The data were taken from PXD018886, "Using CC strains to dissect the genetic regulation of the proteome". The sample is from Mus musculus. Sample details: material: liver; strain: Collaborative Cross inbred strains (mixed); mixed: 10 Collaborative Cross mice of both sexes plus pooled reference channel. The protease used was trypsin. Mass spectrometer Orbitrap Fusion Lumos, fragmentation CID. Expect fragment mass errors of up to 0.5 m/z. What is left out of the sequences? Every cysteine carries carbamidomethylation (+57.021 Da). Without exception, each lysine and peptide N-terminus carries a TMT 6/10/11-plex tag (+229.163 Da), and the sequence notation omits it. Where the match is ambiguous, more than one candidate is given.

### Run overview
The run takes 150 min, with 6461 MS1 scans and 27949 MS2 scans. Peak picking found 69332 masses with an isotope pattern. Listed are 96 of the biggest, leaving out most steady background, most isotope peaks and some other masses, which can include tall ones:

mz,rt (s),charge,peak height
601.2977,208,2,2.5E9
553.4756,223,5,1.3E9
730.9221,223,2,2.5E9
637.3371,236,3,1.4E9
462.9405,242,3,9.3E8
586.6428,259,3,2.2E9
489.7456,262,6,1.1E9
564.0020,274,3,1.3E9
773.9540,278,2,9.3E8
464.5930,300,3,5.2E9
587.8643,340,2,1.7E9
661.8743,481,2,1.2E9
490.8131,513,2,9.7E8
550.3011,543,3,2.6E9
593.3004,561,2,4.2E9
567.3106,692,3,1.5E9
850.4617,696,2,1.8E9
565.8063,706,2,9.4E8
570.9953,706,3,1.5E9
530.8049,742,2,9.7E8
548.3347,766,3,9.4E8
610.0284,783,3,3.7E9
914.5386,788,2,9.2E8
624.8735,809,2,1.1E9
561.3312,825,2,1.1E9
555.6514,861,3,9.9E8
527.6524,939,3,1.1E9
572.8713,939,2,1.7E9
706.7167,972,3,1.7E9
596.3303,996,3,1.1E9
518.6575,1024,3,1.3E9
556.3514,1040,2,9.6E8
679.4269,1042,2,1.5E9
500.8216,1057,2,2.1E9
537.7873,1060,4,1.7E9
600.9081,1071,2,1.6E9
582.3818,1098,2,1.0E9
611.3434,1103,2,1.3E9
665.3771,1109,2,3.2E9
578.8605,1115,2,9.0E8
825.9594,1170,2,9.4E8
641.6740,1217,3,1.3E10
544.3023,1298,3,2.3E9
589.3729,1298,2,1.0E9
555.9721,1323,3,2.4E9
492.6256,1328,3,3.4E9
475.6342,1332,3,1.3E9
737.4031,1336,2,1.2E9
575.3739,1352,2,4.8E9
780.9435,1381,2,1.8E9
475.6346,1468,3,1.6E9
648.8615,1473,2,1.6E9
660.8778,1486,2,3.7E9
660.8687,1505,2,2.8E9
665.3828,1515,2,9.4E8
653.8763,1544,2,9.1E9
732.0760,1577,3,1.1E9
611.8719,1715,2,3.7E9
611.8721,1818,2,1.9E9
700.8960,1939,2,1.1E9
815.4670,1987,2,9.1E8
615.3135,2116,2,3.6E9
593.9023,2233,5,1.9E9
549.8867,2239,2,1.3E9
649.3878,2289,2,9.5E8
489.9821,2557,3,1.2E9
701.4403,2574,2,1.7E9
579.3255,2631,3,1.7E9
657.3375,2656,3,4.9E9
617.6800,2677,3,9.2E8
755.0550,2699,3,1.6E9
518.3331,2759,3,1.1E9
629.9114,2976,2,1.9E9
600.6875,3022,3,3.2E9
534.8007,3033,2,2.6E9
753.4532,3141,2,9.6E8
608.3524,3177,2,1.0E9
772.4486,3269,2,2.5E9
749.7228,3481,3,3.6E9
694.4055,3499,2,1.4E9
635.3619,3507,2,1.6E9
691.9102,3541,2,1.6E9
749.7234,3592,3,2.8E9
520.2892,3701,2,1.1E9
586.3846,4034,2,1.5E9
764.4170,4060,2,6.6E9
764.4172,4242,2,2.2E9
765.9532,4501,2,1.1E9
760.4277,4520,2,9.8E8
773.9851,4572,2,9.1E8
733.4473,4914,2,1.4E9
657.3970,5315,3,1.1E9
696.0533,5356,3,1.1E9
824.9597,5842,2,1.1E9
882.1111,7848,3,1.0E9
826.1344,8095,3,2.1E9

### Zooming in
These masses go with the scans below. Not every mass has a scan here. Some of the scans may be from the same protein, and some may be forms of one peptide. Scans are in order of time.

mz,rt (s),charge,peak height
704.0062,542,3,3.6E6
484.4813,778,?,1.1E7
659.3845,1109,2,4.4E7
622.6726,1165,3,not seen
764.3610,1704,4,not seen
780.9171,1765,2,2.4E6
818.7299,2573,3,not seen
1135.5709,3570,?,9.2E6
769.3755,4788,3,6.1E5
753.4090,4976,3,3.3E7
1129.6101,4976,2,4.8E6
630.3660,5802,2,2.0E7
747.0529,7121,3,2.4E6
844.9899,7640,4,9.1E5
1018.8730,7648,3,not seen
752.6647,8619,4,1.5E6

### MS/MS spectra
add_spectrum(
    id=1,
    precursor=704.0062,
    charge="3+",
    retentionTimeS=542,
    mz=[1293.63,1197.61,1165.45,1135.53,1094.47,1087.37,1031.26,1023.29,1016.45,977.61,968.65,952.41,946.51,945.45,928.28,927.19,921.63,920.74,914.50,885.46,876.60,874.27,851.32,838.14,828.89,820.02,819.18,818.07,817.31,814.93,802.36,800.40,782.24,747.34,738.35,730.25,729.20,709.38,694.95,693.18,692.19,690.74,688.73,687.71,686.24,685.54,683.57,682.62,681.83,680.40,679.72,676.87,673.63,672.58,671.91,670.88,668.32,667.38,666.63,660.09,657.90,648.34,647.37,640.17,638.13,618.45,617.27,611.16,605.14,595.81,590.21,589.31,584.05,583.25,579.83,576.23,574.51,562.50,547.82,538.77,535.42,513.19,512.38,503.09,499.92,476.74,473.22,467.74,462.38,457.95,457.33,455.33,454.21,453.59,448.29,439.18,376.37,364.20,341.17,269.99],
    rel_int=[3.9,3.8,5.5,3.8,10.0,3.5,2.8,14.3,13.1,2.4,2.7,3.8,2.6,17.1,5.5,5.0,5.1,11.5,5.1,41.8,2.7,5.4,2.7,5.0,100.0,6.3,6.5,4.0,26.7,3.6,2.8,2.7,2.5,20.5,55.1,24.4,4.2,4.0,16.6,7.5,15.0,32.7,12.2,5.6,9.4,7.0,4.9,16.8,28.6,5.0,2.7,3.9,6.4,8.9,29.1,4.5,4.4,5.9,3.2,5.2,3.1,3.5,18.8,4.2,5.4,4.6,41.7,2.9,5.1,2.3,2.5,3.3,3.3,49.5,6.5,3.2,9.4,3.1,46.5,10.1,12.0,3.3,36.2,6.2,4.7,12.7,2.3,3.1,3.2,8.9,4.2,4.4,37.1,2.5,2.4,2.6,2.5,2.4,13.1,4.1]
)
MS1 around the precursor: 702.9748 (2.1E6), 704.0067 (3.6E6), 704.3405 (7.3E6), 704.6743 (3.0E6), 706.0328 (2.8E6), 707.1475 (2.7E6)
Best match: YEGSGDGGAAAQSLYIANH (confidence 99%)
Assigned peaks: 269.99 y(2); 341.17 y(3); 454.21 y(4); 455.33 y(4) 13C; 476.74 b(8)^2; 512.38 b(9)^2; 535.42 y(10)-H2O^2; 538.77 b(10)-H2O^2; 547.82 b(10)^2; 574.51 b(11)-H2O^2; 579.83 y(11)^2; 583.25 b(11)^2; 617.27 y(5); 618.45 y(5) 13C; 647.37 b(12)^2; 681.83 b(13)-H2O^2; 690.74 b(13)^2; 730.25 y(6); 738.35 b(14)-H2O^2; 747.34 b(14)^2; 817.31 y(7); 828.89 b(15)^2; 885.46 b(16)^2; 920.74 b(17)^2; 945.45 y(8); 946.51 y(8) 13C; 952.41 b(8); 1016.45 y(9); 1023.29 b(9); 1094.47 b(10); 1165.45 b(11); 1293.63 b(12)

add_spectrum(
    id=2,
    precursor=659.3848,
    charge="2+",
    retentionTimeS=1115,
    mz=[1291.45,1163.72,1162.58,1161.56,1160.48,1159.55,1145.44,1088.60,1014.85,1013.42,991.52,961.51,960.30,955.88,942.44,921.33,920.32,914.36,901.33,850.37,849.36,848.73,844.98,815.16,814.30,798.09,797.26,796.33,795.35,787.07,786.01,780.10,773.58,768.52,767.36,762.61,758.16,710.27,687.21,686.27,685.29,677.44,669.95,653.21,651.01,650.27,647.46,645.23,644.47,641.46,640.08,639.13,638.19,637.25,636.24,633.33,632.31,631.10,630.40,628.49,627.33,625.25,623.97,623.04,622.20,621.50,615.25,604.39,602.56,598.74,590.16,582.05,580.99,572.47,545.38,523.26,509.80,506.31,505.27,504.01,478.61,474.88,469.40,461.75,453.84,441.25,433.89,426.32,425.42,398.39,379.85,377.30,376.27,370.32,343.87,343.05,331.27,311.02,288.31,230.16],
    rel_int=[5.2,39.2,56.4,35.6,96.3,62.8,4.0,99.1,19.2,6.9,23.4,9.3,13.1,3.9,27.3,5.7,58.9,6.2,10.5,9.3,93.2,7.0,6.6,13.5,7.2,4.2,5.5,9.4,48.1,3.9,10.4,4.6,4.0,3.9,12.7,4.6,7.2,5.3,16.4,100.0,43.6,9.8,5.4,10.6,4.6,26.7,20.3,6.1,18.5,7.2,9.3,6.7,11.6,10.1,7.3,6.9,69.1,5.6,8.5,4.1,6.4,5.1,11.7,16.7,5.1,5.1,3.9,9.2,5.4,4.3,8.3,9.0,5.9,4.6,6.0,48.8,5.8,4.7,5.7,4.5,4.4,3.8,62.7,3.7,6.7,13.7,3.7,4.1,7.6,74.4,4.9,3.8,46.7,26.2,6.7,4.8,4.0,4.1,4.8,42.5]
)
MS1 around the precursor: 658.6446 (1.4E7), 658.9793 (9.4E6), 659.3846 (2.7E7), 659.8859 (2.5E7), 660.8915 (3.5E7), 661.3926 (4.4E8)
Best match: PAAYYFK (confidence 99%)
Assigned peaks: 370.32 a(2); 376.27 y(1); 377.30 y(1) 13C; 398.39 b(2); 441.25 a(3); 469.40 b(3); 505.27 y(2)-H2O; 523.26 y(2); 632.31 b(4); 633.33 b(4) 13C; 650.27 precursor-H2O^2; 686.27 y(3); 687.21 y(3) 13C; 767.36 a(5); 795.35 b(5); 796.33 b(5) 13C; 849.36 y(4); 850.37 y(4) 13C; 920.32 y(5); 921.33 y(5) 13C; 942.44 b(6); 991.52 y(6)

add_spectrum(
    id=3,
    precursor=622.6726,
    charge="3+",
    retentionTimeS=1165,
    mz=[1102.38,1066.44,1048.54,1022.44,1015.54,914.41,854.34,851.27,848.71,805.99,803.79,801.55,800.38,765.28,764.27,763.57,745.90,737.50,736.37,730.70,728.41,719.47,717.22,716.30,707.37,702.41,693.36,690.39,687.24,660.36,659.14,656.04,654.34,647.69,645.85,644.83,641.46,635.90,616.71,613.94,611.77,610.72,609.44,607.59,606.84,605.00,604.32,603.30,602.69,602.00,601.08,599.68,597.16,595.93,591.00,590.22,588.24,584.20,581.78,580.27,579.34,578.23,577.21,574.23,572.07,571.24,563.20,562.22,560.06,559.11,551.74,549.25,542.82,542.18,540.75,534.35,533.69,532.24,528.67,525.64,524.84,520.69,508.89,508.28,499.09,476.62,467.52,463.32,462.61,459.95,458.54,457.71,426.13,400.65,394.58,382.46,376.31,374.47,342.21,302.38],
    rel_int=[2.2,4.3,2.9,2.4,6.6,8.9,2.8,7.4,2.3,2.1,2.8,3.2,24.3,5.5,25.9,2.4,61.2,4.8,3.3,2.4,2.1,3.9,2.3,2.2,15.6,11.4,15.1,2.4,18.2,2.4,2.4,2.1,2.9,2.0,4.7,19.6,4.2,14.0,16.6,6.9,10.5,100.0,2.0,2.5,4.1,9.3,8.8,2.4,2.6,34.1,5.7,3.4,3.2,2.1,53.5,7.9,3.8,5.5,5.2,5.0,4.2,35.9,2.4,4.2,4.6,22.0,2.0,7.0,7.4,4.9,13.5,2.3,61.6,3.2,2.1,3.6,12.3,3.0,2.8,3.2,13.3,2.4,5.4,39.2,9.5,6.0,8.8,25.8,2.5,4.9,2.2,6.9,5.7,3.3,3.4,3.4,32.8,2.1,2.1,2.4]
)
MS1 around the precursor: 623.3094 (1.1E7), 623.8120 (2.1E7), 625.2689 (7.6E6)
Best match: VMVQINTSGEDSK (confidence 99%)
Assigned peaks: 376.31 y(1); 463.32 y(2); 508.28 b(7)^2; 524.84 y(8)-H2O^2; 533.69 y(8)^2; 542.82 b(8)-H2O^2; 551.74 b(8)^2; 571.24 b(9)-H2O^2; 578.23 y(3); 579.34 y(3) 13C; 616.71 precursor-H2O^3; 635.90 b(10)-H2O^2; 644.83 b(10)^2; 687.24 b(4); 693.36 b(11)-H2O^2; 702.41 b(11)^2; 707.37 y(4); 745.90 b(12)^2; 764.27 y(5); 765.28 y(5) 13C; 800.38 b(5); 801.55 b(5) 13C; 851.27 y(6); 914.41 b(6); 1015.54 b(7); 1066.44 y(8)

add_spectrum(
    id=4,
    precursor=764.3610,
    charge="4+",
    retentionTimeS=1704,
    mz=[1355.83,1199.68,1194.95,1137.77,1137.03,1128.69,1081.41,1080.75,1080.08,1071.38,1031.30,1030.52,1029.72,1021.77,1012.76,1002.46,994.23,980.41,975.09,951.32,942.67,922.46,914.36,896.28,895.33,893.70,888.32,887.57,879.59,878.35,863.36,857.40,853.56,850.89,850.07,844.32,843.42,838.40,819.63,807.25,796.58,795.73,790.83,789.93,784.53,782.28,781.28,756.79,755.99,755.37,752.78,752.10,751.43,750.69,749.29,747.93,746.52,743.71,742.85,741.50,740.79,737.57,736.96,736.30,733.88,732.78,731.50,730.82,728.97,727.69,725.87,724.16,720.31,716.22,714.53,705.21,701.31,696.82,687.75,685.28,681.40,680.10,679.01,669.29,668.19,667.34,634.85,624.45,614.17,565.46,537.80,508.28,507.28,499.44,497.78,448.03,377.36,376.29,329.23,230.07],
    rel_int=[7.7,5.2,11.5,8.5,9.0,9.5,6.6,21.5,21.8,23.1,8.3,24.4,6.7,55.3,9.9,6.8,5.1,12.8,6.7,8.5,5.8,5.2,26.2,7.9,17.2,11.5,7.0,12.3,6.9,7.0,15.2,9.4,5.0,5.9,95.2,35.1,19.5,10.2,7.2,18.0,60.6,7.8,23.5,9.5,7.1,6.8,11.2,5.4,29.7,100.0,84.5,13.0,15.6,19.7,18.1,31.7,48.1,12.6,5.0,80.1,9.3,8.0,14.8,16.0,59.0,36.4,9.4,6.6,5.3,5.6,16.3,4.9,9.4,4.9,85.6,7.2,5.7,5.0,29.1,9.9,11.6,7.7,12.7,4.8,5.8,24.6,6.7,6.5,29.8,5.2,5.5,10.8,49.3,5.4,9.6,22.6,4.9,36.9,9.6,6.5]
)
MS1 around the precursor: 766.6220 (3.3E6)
Best match: DQVTTLDVHVCDCEGTVNNCMK isolated at M+1 (confidence 99%)
Assigned peaks: 376.29 y(1); 377.36 y(1) 13C; 497.78 y(6)^2; 507.28 y(2); 508.28 y(2) 13C; 667.34 y(3); 668.19 y(3) 13C; 749.29 b(11)^2; 781.28 y(4); 782.28 y(4) 13C; 807.25 b(12)^2; 887.57 b(6); 895.33 y(5); 896.28 y(5) 13C; 951.32 b(14)^2; 980.41 b(15)^2; 1002.46 b(7); 1030.52 b(16)^2; 1080.08 b(17)^2; 1137.03 b(18)^2

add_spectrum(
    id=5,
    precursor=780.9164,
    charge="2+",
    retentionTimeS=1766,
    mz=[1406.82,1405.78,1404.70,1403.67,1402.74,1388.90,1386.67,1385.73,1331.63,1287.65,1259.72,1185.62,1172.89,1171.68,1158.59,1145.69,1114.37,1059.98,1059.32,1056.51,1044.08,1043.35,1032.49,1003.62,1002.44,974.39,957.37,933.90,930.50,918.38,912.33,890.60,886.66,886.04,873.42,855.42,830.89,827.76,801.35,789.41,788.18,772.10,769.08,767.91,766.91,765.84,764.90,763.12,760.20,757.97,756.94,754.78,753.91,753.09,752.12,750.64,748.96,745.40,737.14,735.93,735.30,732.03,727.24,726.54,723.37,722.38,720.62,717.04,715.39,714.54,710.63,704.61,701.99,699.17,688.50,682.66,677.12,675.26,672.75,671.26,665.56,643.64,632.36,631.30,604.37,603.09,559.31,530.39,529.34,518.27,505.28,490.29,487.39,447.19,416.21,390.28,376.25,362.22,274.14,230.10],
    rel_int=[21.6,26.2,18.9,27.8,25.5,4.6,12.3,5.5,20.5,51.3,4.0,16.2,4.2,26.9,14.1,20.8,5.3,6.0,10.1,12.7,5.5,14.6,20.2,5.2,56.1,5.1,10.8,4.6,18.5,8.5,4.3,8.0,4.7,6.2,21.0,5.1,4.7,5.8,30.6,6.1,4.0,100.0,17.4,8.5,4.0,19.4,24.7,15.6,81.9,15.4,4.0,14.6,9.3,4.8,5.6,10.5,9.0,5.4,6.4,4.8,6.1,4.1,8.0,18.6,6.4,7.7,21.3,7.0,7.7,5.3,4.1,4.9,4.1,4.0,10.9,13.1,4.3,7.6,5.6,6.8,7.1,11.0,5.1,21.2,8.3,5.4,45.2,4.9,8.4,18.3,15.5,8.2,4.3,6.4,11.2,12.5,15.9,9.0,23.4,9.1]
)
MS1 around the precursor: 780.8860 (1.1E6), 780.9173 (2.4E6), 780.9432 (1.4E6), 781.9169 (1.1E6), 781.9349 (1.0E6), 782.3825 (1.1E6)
Best match: CGALELEGVEVR (confidence 99%)
Assigned peaks: 274.14 y(2); 362.22 a(1); 390.28 b(1); 447.19 b(2); 490.29 a(3); 518.27 b(3); 559.31 y(5); 631.30 b(4); 632.36 b(4) 13C; 671.26 y(6)-NH3; 760.20 b(5); 772.10 precursor-H2O^2; 801.35 y(7); 855.42 b(6)-H2O; 873.42 b(6); 930.50 y(8); 1002.44 b(7); 1003.62 b(7) 13C; 1158.59 b(9); 1171.68 y(11); 1287.65 b(10); 1386.67 b(11)

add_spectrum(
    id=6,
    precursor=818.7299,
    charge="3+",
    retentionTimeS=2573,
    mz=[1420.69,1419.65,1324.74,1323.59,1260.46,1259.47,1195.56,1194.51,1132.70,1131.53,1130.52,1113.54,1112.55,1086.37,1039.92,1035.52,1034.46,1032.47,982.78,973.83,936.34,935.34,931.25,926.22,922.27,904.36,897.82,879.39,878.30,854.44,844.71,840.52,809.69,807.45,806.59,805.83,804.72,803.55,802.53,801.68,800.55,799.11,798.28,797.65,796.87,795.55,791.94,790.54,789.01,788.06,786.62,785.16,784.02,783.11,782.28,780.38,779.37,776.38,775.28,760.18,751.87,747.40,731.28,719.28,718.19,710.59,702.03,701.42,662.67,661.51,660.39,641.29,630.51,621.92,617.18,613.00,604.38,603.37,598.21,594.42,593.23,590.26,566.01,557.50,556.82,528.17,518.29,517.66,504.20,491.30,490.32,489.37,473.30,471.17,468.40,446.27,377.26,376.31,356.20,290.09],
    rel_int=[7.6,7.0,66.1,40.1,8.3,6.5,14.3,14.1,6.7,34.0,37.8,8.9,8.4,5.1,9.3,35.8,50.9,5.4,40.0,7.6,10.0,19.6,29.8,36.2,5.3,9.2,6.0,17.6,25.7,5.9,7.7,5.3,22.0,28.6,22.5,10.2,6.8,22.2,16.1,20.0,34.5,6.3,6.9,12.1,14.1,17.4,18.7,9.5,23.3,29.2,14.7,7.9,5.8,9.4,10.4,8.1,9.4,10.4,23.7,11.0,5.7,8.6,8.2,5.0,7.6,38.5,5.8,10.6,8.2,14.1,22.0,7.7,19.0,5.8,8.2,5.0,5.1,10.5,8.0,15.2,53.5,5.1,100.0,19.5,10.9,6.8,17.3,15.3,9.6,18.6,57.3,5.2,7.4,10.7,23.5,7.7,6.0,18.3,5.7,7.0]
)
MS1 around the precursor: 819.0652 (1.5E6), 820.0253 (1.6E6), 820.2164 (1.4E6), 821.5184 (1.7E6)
Best match: SEFPGMGVCEPEEDGLNK isolated at M+1 (confidence 99%)
Assigned peaks: 376.31 y(1); 377.26 y(1) 13C; 446.27 b(2); 473.30 y(2)-NH3; 490.32 y(2); 491.30 y(2) 13C; 566.01 y(8)^2; 593.23 b(3); 594.42 b(3) 13C; 603.37 y(3); 604.38 y(3) 13C; 630.51 y(9)^2; 660.39 y(4); 710.59 y(10)^2 or b(11)^2; 747.40 b(5); 775.28 b(12)^2 or y(5); 878.30 b(6); 879.39 b(6) 13C; 904.36 y(6); 926.22 b(15)^2; 935.34 b(7); 936.34 b(7) 13C; 982.78 b(16)^2; 1034.46 b(8); 1035.52 b(8) 13C; 1039.92 b(17)^2; 1112.55 y(8)-H2O; 1113.54 y(8)-NH3; 1130.52 y(8); 1131.53 y(8) 13C; 1194.51 b(9); 1259.47 y(9); 1323.59 b(10); 1419.65 y(10); 1420.69 b(11)

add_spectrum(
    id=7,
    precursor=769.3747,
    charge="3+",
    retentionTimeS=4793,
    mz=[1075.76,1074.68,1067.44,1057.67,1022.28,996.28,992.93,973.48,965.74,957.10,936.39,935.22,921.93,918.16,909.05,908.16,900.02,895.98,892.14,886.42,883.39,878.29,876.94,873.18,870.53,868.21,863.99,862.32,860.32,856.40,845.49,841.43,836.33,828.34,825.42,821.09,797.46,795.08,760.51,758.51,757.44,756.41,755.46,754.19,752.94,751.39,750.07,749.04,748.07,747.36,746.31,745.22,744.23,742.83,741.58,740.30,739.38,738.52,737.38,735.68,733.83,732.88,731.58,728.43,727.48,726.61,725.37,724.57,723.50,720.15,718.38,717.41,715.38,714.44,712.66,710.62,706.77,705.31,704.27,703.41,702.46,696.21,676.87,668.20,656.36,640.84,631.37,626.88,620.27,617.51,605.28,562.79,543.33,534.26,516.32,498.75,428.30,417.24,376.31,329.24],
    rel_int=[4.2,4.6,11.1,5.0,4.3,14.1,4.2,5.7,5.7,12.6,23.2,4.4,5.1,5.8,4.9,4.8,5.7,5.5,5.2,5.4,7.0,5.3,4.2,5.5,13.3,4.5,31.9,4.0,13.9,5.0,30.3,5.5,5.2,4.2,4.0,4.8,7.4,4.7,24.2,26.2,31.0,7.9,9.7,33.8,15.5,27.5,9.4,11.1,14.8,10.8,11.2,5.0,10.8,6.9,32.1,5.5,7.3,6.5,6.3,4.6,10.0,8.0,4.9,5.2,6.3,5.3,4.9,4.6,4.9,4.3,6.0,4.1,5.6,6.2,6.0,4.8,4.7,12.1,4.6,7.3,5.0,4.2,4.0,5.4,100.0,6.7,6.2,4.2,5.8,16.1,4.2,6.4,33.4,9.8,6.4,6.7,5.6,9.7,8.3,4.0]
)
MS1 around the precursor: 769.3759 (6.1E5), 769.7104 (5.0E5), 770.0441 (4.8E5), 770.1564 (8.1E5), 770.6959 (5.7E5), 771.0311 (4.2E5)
Best match: N[Deamidated]FLYDIAGCSGNFTVQNR (confidence 95%)
Assigned peaks: 417.24 y(3); 516.32 y(4); 534.26 b(7)^2; 605.28 b(3); 746.31 y(6)-H2O; 751.39 b(4)-NH3; 845.49 b(13)^2; 860.32 y(7)-H2O; 878.29 y(7); 883.39 b(5); 936.39 b(15)-H2O^2; 996.28 b(6); 1067.44 b(7)

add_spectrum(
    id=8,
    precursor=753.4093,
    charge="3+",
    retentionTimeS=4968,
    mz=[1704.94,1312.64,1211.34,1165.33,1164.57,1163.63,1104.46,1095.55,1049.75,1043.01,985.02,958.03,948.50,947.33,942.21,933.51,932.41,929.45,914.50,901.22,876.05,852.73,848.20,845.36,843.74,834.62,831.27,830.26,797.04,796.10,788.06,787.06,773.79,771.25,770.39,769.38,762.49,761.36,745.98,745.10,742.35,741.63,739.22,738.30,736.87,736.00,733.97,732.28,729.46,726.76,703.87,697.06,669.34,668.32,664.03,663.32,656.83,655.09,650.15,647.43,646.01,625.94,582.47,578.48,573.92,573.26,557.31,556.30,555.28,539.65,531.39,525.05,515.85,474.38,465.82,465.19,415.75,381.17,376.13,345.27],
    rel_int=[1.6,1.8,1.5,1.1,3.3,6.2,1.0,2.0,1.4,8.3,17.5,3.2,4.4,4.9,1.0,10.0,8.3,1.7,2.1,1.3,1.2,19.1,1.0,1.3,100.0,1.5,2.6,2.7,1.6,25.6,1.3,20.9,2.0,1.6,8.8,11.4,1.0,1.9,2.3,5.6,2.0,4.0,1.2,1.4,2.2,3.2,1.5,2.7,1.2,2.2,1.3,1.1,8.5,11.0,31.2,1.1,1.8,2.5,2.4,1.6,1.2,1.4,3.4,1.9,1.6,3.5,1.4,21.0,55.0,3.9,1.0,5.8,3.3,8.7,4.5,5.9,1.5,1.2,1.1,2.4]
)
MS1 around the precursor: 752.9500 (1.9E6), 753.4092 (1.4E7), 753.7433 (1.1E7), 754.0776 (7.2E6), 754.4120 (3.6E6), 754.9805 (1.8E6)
Best match: VTTTESVTDYYTLPIGIR (confidence 99%)
Assigned peaks: 345.27 y(3); 474.38 b(7)^2; 555.28 y(5); 556.30 y(5) 13C; 573.26 b(9)-H2O^2; 582.47 b(9)^2; 664.03 b(10)^2; 668.32 y(6); 769.38 y(7); 787.06 b(12)-H2O^2; 796.10 b(12)^2; 830.26 b(6)-H2O; 843.74 b(13)-H2O^2; 852.73 b(13)^2; 914.50 y(8)-H2O; 932.41 y(8); 947.33 b(7); 1043.01 b(17)^2; 1095.55 y(9); 1163.63 b(9); 1164.57 b(9) 13C

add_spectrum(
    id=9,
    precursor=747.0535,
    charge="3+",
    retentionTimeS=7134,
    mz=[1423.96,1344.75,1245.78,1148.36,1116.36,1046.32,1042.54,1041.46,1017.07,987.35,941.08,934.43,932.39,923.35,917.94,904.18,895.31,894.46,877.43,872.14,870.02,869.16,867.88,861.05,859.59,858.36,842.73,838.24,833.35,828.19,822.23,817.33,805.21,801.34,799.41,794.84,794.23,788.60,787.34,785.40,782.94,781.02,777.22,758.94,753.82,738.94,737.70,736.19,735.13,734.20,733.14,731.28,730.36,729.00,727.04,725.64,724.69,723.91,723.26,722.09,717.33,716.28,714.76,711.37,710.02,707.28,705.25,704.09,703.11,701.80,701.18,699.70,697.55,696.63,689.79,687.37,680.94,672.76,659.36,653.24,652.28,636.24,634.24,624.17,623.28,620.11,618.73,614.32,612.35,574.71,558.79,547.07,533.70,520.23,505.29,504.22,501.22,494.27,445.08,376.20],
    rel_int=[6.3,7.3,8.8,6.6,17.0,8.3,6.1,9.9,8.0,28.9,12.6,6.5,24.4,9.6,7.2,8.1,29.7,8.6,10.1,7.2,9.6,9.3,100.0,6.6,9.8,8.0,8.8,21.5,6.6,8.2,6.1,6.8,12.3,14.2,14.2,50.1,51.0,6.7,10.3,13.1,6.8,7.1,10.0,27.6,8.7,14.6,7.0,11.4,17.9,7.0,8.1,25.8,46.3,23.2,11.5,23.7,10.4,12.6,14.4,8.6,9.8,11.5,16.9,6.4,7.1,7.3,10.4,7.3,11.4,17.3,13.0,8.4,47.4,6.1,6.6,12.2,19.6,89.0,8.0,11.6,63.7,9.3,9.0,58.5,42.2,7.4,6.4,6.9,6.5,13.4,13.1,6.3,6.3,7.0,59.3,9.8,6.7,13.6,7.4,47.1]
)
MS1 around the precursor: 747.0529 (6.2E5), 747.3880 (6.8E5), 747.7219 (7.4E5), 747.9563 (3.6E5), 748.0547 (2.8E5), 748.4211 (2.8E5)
Best match: PNFAAAWEEVGDAFEK (confidence 99%)
Assigned peaks: 376.20 y(1); 505.29 y(2); 558.79 b(8)^2; 614.32 b(9)-H2O^2; 623.28 b(9)^2; 634.24 y(3)-H2O; 652.28 y(3); 653.24 y(3) 13C; 659.36 b(4); 672.76 b(10)^2; 701.18 b(11)^2; 705.25 y(4)-H2O; 723.26 y(4); 730.36 b(5); 731.28 b(5) 13C; 758.94 b(12)^2; 785.40 b(13)-H2O^2; 794.23 b(13)^2; 801.34 b(6); 817.33 y(13)-H2O^2; 838.24 y(5); 867.88 b(14)^2; 877.43 y(6)-H2O; 895.31 y(6); 923.35 b(15)-H2O^2; 932.39 b(15)^2; 987.35 b(7); 1116.36 b(8); 1344.75 b(10)

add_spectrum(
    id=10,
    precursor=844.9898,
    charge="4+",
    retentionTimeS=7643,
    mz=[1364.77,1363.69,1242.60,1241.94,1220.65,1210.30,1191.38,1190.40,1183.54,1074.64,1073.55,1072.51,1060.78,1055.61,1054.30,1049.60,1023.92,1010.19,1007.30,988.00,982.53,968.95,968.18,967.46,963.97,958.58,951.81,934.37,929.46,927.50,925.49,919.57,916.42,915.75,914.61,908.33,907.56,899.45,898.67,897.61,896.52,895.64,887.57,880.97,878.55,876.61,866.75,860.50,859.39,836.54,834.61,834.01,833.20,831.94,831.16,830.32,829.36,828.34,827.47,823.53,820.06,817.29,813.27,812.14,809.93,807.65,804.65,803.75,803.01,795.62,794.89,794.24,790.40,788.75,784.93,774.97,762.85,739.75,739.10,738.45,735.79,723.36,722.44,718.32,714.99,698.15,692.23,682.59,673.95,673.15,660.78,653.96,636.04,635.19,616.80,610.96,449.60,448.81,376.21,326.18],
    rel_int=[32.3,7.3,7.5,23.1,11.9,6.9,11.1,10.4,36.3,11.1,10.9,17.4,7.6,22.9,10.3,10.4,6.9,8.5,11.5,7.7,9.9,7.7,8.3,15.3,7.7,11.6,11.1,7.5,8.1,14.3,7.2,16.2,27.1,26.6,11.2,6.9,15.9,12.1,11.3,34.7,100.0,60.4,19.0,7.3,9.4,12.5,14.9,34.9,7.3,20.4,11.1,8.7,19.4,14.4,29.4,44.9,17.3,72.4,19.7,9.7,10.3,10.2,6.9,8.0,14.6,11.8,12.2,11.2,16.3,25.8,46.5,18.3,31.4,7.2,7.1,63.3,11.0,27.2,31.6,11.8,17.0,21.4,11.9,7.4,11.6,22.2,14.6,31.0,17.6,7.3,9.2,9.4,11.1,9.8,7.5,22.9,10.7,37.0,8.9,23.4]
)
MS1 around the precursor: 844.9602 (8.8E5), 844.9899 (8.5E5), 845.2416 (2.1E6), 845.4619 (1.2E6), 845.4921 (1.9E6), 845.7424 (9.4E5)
Best match: GPPPSGIATLVSGIAGGGAPGQAPGALPGPGLVK (confidence 60%)
Assigned peaks: 376.21 y(1); 448.81 y(7)^2; 682.59 b(13)^2; 722.44 b(6); 739.10 b(14)^2; 830.32 y(16)^2; 895.64 b(19)^2; 896.52 y(7); 897.61 y(7) 13C; 915.75 y(19)^2; 1363.69 b(13)

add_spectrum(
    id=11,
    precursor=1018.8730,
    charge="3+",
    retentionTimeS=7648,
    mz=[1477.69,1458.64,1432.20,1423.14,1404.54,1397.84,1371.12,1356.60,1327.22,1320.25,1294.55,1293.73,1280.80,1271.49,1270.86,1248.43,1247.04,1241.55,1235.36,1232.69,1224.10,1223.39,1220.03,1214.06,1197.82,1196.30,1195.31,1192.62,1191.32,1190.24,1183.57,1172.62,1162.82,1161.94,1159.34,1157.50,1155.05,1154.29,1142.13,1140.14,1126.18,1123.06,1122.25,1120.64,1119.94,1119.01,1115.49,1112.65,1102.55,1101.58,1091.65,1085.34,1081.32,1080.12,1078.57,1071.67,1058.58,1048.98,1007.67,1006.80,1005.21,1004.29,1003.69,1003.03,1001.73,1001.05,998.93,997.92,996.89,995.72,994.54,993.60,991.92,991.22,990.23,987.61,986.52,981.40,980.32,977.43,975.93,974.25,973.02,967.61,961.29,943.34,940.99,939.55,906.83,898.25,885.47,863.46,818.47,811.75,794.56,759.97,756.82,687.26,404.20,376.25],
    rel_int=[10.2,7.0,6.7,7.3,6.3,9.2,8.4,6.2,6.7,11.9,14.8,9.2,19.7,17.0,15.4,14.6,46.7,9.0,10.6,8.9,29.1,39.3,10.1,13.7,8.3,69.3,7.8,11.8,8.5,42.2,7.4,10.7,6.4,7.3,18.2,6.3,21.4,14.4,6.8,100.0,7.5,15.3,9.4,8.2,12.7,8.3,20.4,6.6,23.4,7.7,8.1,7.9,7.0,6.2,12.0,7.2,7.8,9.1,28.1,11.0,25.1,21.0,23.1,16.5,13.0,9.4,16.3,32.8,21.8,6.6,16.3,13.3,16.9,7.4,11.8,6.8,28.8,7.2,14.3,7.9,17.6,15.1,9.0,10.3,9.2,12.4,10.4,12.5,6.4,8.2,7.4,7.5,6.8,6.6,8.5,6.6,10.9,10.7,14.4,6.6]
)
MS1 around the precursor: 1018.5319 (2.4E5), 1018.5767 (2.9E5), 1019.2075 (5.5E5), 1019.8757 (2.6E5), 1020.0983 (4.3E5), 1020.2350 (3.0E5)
Best match: GGSMTAELGVGFALRAVNERVQQSVAR and a sodium ion in place of a proton (+21.982 Da), position not fixed by the fragments (confidence 40%)
Assigned peaks: 756.82 y(13)^2 or b(20)^3; 943.34 y(8); 1001.05 y(18)^2; 1196.30 y(22)^2; 1247.04 y(23)^2; 1248.43 b(22)^2

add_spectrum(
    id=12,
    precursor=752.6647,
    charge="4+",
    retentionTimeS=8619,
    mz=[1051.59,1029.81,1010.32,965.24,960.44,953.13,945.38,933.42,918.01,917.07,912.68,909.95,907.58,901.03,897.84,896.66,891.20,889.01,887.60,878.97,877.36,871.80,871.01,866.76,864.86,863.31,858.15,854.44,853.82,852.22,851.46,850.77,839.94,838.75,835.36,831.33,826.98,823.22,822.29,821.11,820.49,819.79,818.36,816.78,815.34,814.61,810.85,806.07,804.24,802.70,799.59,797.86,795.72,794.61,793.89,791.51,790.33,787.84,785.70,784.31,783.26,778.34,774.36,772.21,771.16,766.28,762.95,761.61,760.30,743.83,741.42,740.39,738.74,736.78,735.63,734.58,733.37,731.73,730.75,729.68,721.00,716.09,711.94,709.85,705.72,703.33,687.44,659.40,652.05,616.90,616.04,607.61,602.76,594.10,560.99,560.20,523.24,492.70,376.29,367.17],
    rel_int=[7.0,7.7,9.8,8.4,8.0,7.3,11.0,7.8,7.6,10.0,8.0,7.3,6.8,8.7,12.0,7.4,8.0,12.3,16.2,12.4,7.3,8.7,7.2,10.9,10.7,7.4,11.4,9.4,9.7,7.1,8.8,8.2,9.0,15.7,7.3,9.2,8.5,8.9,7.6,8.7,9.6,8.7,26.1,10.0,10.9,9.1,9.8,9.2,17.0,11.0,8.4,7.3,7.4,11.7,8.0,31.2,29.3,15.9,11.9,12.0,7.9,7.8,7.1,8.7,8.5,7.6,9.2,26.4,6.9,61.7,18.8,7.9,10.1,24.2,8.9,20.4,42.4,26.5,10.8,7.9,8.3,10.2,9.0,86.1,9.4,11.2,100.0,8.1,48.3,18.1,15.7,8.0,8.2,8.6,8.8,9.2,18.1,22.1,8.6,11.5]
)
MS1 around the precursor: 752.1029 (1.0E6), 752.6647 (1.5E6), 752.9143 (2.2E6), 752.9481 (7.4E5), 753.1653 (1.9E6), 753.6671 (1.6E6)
Best match: QDIFQEQLAAIPEFMNLGPLFK (confidence 90%)
Assigned peaks: 376.29 y(1); 523.24 y(2); 652.05 b(9)^2; 687.44 b(10)^2; 733.37 y(4) or b(4); 743.83 b(11)^2; 761.61 y(11)^2; 790.33 y(5); 889.01 y(14)^2; 945.38 y(15)^2

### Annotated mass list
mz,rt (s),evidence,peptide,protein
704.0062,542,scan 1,YEGSGDGGAAAQSLYIANH,Aldoc
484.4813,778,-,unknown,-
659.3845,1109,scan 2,PAAYYFK,Gusb
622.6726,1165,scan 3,VMVQINTSGEDSK,Plpbp
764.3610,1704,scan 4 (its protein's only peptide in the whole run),DQVTTLDVHVCDCEGTVNNCMK isolated at M+1,Cdh1 (rests on one peptide)
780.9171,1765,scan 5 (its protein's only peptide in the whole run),CGALELEGVEVR,Dis3l (rests on one peptide)
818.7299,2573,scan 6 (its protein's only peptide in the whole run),SEFPGMGVCEPEEDGLNK isolated at M+1,Zhx3 (rests on one peptide)
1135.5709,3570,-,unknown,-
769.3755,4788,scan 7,N[Deamidated]FLYDIAGCSGNFTVQNR,Gmps
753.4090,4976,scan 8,VTTTESVTDYYTLPIGIR,Gusb
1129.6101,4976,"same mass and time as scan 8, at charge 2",VTTTESVTDYYTLPIGIR,Gusb
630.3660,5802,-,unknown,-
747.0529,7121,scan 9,PNFAAAWEEVGDAFEK,Copg2
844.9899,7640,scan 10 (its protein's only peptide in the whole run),GPPPSGIATLVSGIAGGGAPGQAPGALPGPGLVK (uncertain),"Dctn1, if the peptide is right (rests on one peptide)"
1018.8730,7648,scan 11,"GGSMTAELGVGFALRAVNERVQQSVAR plus a sodium ion in place of a proton (+21.982 Da), site not determined (only a guess)","Plpbp, if the peptide is right"
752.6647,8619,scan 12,QDIFQEQLAAIPEFMNLGPLFK,Copg2

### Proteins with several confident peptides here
- Scans 2 and 8: 2 peptides of Beta-glucuronidase (Gusb, P12265). These scans cover residues 306-323 and 454-460 of its 648 residues.
- Scans 9 and 12: 2 peptides of Coatomer subunit gamma-2 (Copg2, Q9QXK3). These scans cover residues 608-629 and 767-782 of its 871 residues.